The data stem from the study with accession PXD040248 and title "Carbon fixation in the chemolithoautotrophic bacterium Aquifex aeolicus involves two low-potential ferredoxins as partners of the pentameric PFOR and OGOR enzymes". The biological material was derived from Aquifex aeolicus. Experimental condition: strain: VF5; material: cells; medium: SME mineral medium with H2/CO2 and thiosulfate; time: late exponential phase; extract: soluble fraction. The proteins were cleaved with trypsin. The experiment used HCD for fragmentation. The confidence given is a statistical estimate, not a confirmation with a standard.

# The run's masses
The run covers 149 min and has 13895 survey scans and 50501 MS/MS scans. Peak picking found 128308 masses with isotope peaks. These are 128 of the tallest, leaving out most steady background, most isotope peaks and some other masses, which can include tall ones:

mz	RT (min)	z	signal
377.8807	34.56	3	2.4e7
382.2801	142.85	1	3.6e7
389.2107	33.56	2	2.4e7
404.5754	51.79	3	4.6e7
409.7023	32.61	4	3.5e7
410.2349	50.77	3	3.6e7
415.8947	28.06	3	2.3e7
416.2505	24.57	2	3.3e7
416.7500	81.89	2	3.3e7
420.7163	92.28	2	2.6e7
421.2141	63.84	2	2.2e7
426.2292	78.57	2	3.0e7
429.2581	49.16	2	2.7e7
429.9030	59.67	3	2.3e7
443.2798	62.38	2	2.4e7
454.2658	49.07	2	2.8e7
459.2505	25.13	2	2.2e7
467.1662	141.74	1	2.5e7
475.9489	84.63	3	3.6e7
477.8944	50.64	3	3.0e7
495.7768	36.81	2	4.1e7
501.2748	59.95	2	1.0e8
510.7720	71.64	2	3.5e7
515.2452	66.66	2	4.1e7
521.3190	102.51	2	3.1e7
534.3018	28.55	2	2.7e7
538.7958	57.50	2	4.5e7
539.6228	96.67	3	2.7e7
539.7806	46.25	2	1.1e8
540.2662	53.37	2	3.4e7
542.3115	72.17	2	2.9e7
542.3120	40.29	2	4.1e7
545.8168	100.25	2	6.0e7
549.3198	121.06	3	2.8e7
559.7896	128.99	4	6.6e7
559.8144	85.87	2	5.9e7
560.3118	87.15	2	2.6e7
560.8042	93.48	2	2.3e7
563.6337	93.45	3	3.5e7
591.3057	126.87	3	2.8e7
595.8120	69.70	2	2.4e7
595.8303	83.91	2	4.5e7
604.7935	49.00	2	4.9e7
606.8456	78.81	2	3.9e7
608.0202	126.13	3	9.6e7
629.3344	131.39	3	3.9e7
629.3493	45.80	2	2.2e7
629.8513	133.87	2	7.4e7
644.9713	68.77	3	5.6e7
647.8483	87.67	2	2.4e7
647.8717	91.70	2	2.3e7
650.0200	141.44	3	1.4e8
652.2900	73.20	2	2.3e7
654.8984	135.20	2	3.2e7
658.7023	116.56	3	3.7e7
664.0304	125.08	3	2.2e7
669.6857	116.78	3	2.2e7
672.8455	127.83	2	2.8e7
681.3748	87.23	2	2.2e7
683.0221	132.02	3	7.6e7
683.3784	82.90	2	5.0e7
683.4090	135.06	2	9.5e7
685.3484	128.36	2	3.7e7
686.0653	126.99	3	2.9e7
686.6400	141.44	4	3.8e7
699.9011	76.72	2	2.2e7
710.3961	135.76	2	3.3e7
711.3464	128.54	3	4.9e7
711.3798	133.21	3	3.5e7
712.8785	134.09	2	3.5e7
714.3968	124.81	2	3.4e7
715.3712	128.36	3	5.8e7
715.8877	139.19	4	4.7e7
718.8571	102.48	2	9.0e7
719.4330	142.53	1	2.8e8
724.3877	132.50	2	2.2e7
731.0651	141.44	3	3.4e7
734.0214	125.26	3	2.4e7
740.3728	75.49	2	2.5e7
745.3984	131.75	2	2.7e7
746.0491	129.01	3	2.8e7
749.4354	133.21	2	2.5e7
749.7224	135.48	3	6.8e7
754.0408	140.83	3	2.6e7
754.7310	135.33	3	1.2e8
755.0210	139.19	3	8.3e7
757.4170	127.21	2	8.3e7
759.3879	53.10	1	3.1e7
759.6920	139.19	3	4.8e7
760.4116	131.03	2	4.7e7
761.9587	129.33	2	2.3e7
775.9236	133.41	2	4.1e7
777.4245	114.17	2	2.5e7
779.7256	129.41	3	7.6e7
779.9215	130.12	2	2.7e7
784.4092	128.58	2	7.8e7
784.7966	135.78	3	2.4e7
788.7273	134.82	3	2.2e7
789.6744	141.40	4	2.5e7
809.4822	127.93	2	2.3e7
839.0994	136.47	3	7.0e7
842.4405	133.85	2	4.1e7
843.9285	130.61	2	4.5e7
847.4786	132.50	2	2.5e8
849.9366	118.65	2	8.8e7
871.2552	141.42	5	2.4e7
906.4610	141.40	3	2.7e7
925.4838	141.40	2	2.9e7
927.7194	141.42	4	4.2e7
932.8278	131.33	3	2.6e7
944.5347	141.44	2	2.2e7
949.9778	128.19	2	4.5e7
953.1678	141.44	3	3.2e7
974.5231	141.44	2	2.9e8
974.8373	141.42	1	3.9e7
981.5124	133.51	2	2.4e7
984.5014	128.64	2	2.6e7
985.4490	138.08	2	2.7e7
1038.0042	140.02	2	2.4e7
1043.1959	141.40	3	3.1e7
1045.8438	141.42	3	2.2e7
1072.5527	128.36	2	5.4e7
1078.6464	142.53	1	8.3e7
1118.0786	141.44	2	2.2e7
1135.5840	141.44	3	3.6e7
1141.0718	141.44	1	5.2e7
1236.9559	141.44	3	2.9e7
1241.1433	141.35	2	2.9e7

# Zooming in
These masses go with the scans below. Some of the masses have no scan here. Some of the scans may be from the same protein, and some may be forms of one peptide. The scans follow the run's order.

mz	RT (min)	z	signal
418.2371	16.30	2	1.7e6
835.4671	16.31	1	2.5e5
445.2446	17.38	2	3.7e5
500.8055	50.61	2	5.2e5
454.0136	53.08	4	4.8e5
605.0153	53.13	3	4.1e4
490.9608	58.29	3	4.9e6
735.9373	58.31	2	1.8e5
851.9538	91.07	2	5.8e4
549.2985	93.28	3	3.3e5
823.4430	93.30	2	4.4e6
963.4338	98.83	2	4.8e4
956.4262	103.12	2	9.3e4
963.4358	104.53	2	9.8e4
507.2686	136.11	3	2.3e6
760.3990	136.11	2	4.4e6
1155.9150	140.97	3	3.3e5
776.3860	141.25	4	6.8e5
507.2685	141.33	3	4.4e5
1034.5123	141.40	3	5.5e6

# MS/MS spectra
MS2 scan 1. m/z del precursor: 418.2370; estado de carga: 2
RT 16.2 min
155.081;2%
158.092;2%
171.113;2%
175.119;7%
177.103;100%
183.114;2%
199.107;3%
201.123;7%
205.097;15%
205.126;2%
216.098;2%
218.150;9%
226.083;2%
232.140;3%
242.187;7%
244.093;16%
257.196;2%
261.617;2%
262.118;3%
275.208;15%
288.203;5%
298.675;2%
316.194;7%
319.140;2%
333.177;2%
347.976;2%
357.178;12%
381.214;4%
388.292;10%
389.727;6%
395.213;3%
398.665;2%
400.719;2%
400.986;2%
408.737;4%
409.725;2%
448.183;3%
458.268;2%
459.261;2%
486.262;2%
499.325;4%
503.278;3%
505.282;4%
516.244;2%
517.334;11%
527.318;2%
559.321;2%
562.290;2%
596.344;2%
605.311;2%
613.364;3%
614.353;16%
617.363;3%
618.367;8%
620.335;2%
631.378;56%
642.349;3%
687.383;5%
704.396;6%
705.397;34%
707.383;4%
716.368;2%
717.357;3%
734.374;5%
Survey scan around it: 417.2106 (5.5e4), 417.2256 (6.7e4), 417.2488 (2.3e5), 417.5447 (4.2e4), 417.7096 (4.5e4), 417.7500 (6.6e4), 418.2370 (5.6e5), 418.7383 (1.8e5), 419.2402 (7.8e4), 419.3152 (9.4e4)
Top candidate: GFNELKK - 0.99
Fragment assignments: y2 275.208, y3 388.292, y4 517.334, y5 631.378, y5++ 316.194, y6++ 389.727, b2 205.097, b3 319.140, b4 448.183, y2-H2O 257.196, y4-H2O 499.325, y5-H2O 613.364, y5-NH3 614.353, y6-NH3++ 381.214, a2 177.103, p-NH3++ 409.725, int. NE-CO 216.098, int. NE-H2O 226.083, int. LK 242.187, int. NE 244.093, int. FN 262.118, int. NEL 357.178

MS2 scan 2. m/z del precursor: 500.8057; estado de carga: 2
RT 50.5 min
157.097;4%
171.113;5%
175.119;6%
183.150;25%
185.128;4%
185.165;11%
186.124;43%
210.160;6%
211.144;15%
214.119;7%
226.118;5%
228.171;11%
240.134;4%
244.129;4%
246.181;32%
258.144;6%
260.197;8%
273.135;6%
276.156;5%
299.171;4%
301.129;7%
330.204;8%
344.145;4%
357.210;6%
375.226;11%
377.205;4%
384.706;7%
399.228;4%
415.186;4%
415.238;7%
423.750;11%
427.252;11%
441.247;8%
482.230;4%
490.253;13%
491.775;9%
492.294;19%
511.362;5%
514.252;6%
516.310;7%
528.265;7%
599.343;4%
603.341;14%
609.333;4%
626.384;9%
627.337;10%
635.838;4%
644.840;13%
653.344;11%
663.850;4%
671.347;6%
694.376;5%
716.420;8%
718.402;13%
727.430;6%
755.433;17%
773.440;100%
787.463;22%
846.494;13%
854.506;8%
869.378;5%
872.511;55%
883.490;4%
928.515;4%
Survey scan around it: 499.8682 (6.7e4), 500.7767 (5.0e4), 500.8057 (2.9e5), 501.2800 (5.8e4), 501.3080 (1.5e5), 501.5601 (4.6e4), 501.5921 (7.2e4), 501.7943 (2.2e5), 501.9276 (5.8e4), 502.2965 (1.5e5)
Top candidate: KVGLIDEVK - 0.99
Fragment assignments: y2 246.181, y3 375.226, y4 490.253, y5 603.341, y6 716.420, y7 773.440, y8 872.511, b2 228.171, b5 511.362, b6 626.384, b7 755.433, b8 854.506, y3-H2O 357.210, b2-H2O 210.160, b2-NH3 211.144, p-NH3++ 492.294, int. VG 157.097, int. GL 171.113, int. DEV 344.145, int. GLID 399.228

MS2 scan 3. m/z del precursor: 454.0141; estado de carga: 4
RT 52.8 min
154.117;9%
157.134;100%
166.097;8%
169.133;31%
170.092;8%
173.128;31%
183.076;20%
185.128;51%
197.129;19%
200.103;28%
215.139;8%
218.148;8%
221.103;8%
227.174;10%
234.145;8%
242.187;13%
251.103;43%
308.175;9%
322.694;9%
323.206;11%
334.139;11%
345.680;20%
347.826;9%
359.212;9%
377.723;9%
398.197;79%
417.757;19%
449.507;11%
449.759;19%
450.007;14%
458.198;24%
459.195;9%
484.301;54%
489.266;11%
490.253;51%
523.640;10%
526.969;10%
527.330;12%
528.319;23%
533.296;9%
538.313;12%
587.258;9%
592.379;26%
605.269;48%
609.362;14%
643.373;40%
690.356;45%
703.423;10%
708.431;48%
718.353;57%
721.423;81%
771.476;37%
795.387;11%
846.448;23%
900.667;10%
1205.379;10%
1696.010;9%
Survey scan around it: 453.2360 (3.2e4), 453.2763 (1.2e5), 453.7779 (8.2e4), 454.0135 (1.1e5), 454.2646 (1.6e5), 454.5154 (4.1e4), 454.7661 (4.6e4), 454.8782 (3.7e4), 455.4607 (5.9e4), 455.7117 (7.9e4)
Top candidate: EGRDFIKPVKPNTIAK - 0.90
Fragment assignments: y2 218.148, y6 643.373, y7 771.476, y9++ 484.301, y9+++ 323.206, b4 458.198, b5 605.269, b6 718.353, b7 846.448, y5-H2O 528.319, y7-NH3++ 377.723, b5-H2O 587.258, a6 690.356, p-H2O++++ 449.507, p-NH3++++ 449.759, p-NH3++++ isotope 450.007

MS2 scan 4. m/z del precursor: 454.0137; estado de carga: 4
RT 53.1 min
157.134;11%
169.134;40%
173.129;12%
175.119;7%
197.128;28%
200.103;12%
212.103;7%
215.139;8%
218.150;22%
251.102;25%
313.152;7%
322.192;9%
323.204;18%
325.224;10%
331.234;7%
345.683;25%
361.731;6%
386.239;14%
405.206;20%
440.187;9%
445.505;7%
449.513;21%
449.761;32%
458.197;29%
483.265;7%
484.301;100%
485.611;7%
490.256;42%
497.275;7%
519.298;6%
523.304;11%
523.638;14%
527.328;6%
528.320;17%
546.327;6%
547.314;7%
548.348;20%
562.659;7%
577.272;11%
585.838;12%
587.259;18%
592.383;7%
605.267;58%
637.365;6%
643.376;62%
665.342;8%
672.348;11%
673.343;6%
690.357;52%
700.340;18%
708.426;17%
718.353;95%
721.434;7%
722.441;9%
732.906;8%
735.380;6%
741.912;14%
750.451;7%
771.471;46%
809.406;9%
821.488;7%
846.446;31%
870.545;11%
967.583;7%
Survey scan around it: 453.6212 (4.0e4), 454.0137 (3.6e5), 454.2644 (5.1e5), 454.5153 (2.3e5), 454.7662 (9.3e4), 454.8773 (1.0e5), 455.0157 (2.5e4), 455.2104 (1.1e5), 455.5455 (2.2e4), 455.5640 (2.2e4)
Same precursor as scan 3 and at about the same time. The peaks in common include scan 3's b5, b6, b7, y2, y6, y7, y9++ and y9+++.
Top candidate: EGRDFIKPVKPNTIAK - 0.99
Fragment assignments: y2 218.150, y3 331.234, y5 546.327, y6 643.376, y6++ 322.192, y7 771.471, y7++ 386.239, y8 870.545, y9 967.583, y9++ 484.301, y9+++ 323.204, y10++ 548.348, b4 458.197, b5 605.267, b6 718.353, b7 846.446, b10++ 585.838, b13++ 741.912, y5-H2O 528.320, b4-H2O 440.187, b5-H2O 587.259, b6-H2O 700.340, b13-H2O++ 732.906, a5 577.272, a6 690.357, p-H2O++++ 449.513, p-NH3++++ 449.761, int. PV-CO 169.134, int. PV 197.128, int. PN 212.103, int. TI 215.139, int. PNT 313.152, int. KPV 325.224, int. PNTIA 497.275, int. PVKPNT 637.365

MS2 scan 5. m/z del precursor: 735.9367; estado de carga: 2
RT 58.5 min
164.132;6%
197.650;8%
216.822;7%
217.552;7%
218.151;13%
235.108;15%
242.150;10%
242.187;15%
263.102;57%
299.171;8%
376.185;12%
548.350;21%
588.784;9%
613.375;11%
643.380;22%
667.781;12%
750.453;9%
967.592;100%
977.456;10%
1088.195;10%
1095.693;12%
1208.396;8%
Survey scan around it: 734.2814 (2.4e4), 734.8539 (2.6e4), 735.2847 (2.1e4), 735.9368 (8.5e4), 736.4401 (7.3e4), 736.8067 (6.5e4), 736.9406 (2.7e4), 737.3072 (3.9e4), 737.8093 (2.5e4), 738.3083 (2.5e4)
Compared with scan 4, the neutral mass is about 342.17 Da lighter. Recurring here: scan 4's y2, y6, y9 and y10++. Moved by the same mass: that scan's b5 to 263.102 (b2 here), b6 to 376.185 (b3 here).
Top candidate: DFIKPVKPNTIAK - 0.90
Fragment assignments: y2 218.151, y6 643.380, y9 967.592, y10 1095.693, y10++ 548.350, b2 263.102, b3 376.185, a2 235.108, int. IK 242.187

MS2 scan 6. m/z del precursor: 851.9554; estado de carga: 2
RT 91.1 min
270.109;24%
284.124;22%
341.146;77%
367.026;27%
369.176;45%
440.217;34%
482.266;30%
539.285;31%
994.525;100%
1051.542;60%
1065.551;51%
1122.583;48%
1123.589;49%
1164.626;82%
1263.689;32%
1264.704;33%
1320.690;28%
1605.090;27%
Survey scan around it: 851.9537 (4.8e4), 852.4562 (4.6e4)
Top candidate: [Carbamidomethyl]-APDVVVAPAASGSLYTK - 0.25 or APD[Carbamidomethyl]VVVAPAASGSLYTK - 0.15 or other - 0.60
Fragment assignments (first sequence): y10 994.525, y11 1065.551, y12 1164.626, y13 1263.689, b3 341.146, b4 440.217, b5 539.285

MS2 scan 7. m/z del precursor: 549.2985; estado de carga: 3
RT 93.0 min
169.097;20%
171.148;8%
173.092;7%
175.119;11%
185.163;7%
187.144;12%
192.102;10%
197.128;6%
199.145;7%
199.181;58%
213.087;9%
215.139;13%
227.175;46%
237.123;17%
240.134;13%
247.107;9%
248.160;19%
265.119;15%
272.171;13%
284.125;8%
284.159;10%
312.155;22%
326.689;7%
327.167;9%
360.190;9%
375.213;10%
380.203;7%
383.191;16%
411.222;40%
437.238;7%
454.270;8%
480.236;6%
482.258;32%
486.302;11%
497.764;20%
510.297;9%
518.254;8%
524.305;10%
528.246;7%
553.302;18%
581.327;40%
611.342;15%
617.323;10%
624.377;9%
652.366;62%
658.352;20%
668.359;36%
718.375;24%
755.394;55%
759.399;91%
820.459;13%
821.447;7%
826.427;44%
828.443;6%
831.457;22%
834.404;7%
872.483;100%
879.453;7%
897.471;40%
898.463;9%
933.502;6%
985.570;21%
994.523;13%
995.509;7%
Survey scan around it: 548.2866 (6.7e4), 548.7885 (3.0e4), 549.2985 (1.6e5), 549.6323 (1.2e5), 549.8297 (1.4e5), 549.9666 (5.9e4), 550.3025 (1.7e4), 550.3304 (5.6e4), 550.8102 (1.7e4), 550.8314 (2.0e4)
Top candidate: APDVVVAPAASGSLYTK - 0.99
Fragment assignments: y2 248.160, y3 411.222, y4 524.305, y5 611.342, y6 668.359, y7 755.394, y8 826.427, y9 897.471, y10 994.523, y10++ 497.764, b2 169.097, b3 284.125, b4 383.191, b5 482.258, b6 581.327, b7 652.366, b9 820.459, y9-H2O 879.453, int. APA 240.134, int. PDV 312.155, int. PAAS 327.167

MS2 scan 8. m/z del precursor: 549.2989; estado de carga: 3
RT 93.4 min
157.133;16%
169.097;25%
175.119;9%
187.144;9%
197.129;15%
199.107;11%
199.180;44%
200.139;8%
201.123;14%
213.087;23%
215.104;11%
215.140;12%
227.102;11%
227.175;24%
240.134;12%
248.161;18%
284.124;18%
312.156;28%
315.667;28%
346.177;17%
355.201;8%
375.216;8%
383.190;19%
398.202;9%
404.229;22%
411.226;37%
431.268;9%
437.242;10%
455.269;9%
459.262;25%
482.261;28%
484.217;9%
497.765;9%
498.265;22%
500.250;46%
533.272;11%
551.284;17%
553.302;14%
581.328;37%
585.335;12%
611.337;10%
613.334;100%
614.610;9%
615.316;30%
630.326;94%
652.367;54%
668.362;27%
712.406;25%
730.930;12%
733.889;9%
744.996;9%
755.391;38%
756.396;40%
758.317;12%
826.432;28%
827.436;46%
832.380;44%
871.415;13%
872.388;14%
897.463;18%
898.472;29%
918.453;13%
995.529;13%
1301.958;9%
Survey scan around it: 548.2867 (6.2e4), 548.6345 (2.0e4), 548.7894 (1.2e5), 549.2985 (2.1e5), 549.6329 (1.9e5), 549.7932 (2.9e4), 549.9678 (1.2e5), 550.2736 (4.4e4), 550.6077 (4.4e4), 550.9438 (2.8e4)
The same precursor as scan 7 and at about the same time. Shared peaks include scan 7's y2, y3, y5, y6, y7, y8, y9 and y10++.
Top candidate: APDVVVAPAASGSLYTK - 0.99
Fragment assignments: y2 248.161, y3 411.226, y5 611.337, y6 668.362, y7 755.391, y8 826.432, y9 897.463, y10++ 497.765, b2 169.097, b3 284.124, b4 383.190, b5 482.261, b6 581.328, b7 652.367, int. APA 240.134, int. PDV 312.156

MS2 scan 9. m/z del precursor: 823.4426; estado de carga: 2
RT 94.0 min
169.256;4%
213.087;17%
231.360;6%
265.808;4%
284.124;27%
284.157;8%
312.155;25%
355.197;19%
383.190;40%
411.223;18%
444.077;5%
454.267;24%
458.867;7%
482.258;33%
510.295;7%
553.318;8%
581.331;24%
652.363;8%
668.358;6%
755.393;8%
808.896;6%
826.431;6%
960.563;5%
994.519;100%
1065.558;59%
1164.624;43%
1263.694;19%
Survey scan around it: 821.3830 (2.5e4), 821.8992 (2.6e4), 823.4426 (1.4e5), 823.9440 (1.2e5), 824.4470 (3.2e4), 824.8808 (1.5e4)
The same neutral mass as scan 7, in a different charge state. Shared peaks include that scan's b5, b6, b7, y3, y6, y7, y8 and y10.
Top candidate: APDVVVAPAASGSLYTK - 0.99
Fragment assignments: y3 411.223, y6 668.358, y7 755.393, y8 826.431, y10 994.519, y11 1065.558, y12 1164.624, y13 1263.694, b3 284.124, b4 383.190, b5 482.258, b6 581.331, b7 652.363, a4 355.197, a5 454.267, int. PD 213.087, int. PDV 312.155, int. PDVVV 510.295

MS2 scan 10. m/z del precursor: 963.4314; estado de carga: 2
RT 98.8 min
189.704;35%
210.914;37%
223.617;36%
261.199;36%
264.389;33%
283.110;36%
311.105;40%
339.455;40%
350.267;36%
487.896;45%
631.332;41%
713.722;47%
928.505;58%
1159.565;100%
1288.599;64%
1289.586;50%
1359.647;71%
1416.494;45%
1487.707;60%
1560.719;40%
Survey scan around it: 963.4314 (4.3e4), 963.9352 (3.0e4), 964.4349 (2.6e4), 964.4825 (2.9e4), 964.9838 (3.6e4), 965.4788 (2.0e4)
Top candidate: M[Oxidation]YGAQAEGC[Propionamide]SPIAQAWR - 0.40 or other - 0.60
Fragment assignments: y5 631.332, y8 928.505, y10 1159.565, y11 1288.599, y12 1359.647, y13 1487.707, b2 311.105, a2 283.110

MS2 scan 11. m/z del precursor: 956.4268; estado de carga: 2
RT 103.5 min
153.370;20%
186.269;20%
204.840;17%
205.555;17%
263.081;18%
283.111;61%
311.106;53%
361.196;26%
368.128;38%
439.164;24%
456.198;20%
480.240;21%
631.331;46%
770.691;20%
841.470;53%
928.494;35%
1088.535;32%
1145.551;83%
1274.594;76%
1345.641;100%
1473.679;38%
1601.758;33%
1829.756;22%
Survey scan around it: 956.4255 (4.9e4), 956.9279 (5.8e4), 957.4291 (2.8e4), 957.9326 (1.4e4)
Top candidate: M[Oxidation]YGAQAEGC[Carbamidomethyl]SPIAQAWR - 0.99
Fragment assignments: y2 361.196, y5 631.331, y7 841.470, y8 928.494, y9 1088.535, y10 1145.551, y11 1274.594, y12 1345.641, y13 1473.679, y15 1601.758, b2 311.106, b3 368.128, b4 439.164, a2 283.111

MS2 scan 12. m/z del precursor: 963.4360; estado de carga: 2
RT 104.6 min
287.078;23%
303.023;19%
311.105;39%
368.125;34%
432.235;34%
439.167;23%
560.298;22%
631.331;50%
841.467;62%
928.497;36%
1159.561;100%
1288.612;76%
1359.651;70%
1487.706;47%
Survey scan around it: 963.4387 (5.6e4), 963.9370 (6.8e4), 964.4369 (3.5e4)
Against scan 11, the neutral mass is about 14.02 Da heavier. Shared peaks include that scan's b2, b3, b4, y5, y7 and y8. Moved by the same mass: scan 11's y10 to 1159.561, y11 to 1288.612, y12 to 1359.651, y13 to 1487.706.
Top candidate: M[Oxidation]YGAQAEGC[Propionamide]SPIAQAWR - 0.75 or other - 0.25
Fragment assignments: y3 432.235, y4 560.298, y5 631.331, y7 841.467, y8 928.497, y10 1159.561, y11 1288.612, y12 1359.651, y13 1487.706, b2 311.105, b3 368.125, b4 439.167

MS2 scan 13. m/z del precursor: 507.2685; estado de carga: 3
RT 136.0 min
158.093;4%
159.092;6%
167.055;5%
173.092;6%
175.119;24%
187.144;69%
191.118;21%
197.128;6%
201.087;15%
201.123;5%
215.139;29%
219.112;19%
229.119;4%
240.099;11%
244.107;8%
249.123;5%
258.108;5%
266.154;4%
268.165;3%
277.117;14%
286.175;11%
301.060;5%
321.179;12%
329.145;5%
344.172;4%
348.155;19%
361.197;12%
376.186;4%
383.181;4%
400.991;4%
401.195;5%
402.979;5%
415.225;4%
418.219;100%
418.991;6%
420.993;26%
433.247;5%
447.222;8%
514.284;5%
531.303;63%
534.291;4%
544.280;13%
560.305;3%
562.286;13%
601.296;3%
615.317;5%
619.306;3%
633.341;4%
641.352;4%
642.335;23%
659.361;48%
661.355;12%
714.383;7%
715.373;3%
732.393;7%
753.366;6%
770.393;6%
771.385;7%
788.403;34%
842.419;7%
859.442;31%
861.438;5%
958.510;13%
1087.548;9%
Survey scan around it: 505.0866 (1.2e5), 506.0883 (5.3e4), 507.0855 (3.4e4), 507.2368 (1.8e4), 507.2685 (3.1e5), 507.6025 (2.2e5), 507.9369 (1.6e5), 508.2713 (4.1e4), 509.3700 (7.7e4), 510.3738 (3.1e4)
Top candidate: TLAFEVAEQLGWR - 0.99
Fragment assignments: y1 175.119, y2 361.197, y3 418.219, y4 531.303, y4++ 266.154, y5 659.361, y6 788.403, y7 859.442, y8 958.510, y9 1087.548, y9++ 544.280, b2 215.139, b3 286.175, b4 433.247, b5 562.286, b6 661.355, b7 732.393, b8 861.438, y1-NH3 158.093, y2-NH3 344.172, y3-NH3 401.195, y5-NH3 642.335, y6-H2O 770.393, y6-NH3 771.385, y7-NH3 842.419, b2-H2O 197.128, b3-H2O 268.165, b7-H2O 714.383, a2 187.144, a5 534.291, int. AE-CO 173.092, int. AF-CO 191.118, int. AE 201.087, int. EV-CO 201.123, int. AF 219.112, int. EV 229.119, int. EQ-H2O 240.099, int. GW 244.107, int. FE-CO 249.123, int. EQ 258.108, int. FE 277.117, int. AEQ 329.145, int. AFE 348.155, int. FEV 376.186, int. AFEV 447.222, W immonium 159.092

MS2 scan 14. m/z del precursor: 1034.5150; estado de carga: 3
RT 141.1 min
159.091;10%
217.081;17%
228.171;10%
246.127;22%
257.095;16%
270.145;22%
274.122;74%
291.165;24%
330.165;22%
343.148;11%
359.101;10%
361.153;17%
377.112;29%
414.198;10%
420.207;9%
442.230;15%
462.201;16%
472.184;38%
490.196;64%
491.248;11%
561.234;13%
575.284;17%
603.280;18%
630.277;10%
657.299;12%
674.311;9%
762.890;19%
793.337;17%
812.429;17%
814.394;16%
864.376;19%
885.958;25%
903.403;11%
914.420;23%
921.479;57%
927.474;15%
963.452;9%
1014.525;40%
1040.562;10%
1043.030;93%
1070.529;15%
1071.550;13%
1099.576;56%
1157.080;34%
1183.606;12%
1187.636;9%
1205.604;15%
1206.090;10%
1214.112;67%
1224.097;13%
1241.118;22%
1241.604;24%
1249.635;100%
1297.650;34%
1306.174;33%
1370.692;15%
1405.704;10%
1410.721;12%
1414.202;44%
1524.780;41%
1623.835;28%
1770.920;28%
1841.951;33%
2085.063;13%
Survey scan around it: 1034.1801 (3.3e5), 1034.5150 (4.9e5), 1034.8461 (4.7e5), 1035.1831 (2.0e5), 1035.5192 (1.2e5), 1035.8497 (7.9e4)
Top candidate: LC[Carbamidomethyl]SEIANDLGWAFVNINIRPYYAEGSK as its M+1 isotope - 0.99
Fragment assignments: y3 291.165, y4 420.207, y5 491.248, y5++ 246.127, y8 914.420, y9 1070.529, y10 1183.606, y11 1297.650, y12 1410.721, y13 1524.780, y13++ 762.890, y14 1623.835, y14++ 812.429, y15 1770.920, y15++ 885.958, y16 1841.951, y16++ 921.479, y17++ 1014.525, y18 2085.063, y18++ 1043.030, y19++ 1099.576, y20++ 1157.080, y21++ 1214.112, y22++ 1249.635, y23++ 1306.174, y24++ 1370.692, y25++ 1414.202, b2 274.122, b3 361.153, b4 490.196, b5 603.280, b6 674.311, b8 903.403, b21++ 1224.097, b24++ 1405.704, y21-NH3++ 1205.604, y22-NH3++ 1241.118, b3-H2O 343.148, b4-H2O 472.184, a4 462.201, a5 575.284, int. SE 217.081, int. SEI 330.165, int. C[Carbamidomethyl]SE-H2O 359.101, int. C[Carbamidomethyl]SE 377.112, int. IAND 414.198, W immonium 159.091

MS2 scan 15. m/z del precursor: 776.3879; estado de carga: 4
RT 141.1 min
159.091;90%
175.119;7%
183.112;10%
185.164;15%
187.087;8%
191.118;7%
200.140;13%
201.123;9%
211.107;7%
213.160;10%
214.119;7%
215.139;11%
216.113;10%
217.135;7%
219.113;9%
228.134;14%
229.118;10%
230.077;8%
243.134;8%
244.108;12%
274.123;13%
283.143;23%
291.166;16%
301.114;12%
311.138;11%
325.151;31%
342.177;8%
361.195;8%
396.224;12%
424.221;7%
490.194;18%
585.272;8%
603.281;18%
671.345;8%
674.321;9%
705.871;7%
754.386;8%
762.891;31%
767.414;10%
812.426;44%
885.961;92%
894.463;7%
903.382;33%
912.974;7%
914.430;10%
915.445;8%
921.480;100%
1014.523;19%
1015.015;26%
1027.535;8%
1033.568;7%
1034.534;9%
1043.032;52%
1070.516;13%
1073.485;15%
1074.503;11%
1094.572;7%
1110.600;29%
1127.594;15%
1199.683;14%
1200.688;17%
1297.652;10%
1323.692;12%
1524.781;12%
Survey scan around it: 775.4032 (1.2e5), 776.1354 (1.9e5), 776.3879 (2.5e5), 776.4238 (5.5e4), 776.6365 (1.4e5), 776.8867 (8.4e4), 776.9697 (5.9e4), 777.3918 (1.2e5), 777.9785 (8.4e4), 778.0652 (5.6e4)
Top candidate: LC[Carbamidomethyl]SEIANDLGWAFVNINIRPYYAEGSK as its M+2 isotope - 0.99
Fragment assignments: y3 291.166, y8 914.430, y9 1070.516, y11 1297.652, y12++ 705.871, y13 1524.781, y13++ 762.891, y14++ 812.426, y15++ 885.961, y16++ 921.480, y17++ 1014.523, y18++ 1043.032, b2 274.123, b4 490.194, b5 603.281, b6 674.321, b8 903.382, b10 1073.485, y13-NH3++ 754.386, y16-NH3++ 912.974, b5-H2O 585.272, int. AF-CO 191.118, int. NI-CO 200.140, int. DL-CO 201.123, int. VN 214.119, int. EI-CO 215.139, int. GW-CO 216.113, int. AF 219.113, int. NI 228.134, int. DL 229.118, int. ND 230.077, int. EI 243.134, int. GW 244.108, int. AND 301.114, int. NIN 342.177, W immonium 159.091

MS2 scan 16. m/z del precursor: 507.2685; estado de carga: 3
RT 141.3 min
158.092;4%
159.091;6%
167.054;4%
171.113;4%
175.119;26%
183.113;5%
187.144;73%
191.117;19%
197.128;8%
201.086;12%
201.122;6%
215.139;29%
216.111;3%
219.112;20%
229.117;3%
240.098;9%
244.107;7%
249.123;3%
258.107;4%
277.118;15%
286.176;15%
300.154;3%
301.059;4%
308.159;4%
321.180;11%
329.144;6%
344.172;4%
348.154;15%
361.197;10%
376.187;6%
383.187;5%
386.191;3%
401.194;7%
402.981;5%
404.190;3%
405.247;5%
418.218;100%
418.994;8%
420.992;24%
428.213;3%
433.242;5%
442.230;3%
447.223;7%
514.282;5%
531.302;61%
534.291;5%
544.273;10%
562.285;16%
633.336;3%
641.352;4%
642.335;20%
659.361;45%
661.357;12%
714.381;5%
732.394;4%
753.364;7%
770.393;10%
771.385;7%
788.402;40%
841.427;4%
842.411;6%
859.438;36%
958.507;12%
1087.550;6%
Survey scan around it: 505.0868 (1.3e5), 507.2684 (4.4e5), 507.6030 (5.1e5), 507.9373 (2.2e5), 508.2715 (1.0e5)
The same precursor as scan 13, but 5 min later. The peaks in common include that scan's y3, y4, y5, y6, y7, y8, y9 and y9++.
Top candidate: TLAFEVAEQLGWR - 0.99
Fragment assignments: y1 175.119, y2 361.197, y3 418.218, y4 531.302, y5 659.361, y6 788.402, y7 859.438, y8 958.507, y9 1087.550, y9++ 544.273, b2 215.139, b3 286.176, b4 433.242, b5 562.285, b6 661.357, b7 732.394, y1-NH3 158.092, y2-NH3 344.172, y3-NH3 401.194, y5-NH3 642.335, y6-H2O 770.393, y6-NH3++ 386.191, y7-H2O 841.427, y7-NH3 842.411, b2-H2O 197.128, b7-H2O 714.381, a2 187.144, a4 405.247, a5 534.291, int. VA 171.113, int. AF-CO 191.117, int. AE 201.086, int. EV-CO 201.122, int. GW-CO 216.111, int. AF 219.112, int. EV 229.117, int. EQ-H2O 240.098, int. GW 244.107, int. FE-CO 249.123, int. EQ 258.107, int. FE 277.118, int. EVA 300.154, int. AEQ 329.144, int. AFE 348.154, int. FEV 376.187, int. VAEQ 428.213, int. AEQL 442.230, int. AFEV 447.223, W immonium 159.091

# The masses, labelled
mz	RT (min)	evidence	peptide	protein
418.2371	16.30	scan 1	GFNELKK	thrC1
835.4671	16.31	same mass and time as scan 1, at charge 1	GFNELKK	thrC1
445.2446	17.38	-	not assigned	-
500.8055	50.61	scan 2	KVGLIDEVK	thrC1
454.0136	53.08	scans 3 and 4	EGRDFIKPVKPNTIAK	thrC1
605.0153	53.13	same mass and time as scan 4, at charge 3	EGRDFIKPVKPNTIAK	thrC1
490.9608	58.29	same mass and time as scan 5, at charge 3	DFIKPVKPNTIAK	thrC1
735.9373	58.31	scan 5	DFIKPVKPNTIAK	thrC1
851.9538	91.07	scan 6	[Carbamidomethyl]-APDVVVAPAASGSLYTK (only a guess)	thrC1, if the peptide is right
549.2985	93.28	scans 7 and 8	APDVVVAPAASGSLYTK	thrC1
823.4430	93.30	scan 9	APDVVVAPAASGSLYTK	thrC1
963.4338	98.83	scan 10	M[Oxidation]YGAQAEGC[Propionamide]SPIAQAWR (only a guess)	thrC1, if the peptide is right
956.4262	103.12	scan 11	M[Oxidation]YGAQAEGC[Carbamidomethyl]SPIAQAWR	thrC1
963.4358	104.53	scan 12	M[Oxidation]YGAQAEGC[Propionamide]SPIAQAWR (uncertain)	thrC1, if the peptide is right
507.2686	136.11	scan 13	TLAFEVAEQLGWR	thrC1
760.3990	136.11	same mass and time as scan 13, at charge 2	TLAFEVAEQLGWR	thrC1
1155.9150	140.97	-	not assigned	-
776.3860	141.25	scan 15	LC[Carbamidomethyl]SEIANDLGWAFVNINIRPYYAEGSK as its M+2 isotope	thrC1
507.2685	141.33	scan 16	TLAFEVAEQLGWR	thrC1
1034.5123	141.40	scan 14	LC[Carbamidomethyl]SEIANDLGWAFVNINIRPYYAEGSK as its M+1 isotope	thrC1

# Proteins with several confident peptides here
- Scans 1, 2, 3, 4, 5, 7, 8, 9, 11, 13, 14, 15 and 16: 8 peptides of Threonine synthase (thrC1, O66864). These scans cover residues 187-243, 247-261 and 264-296 of its 409 residues. Scans 6, 10 and 12 may belong here too.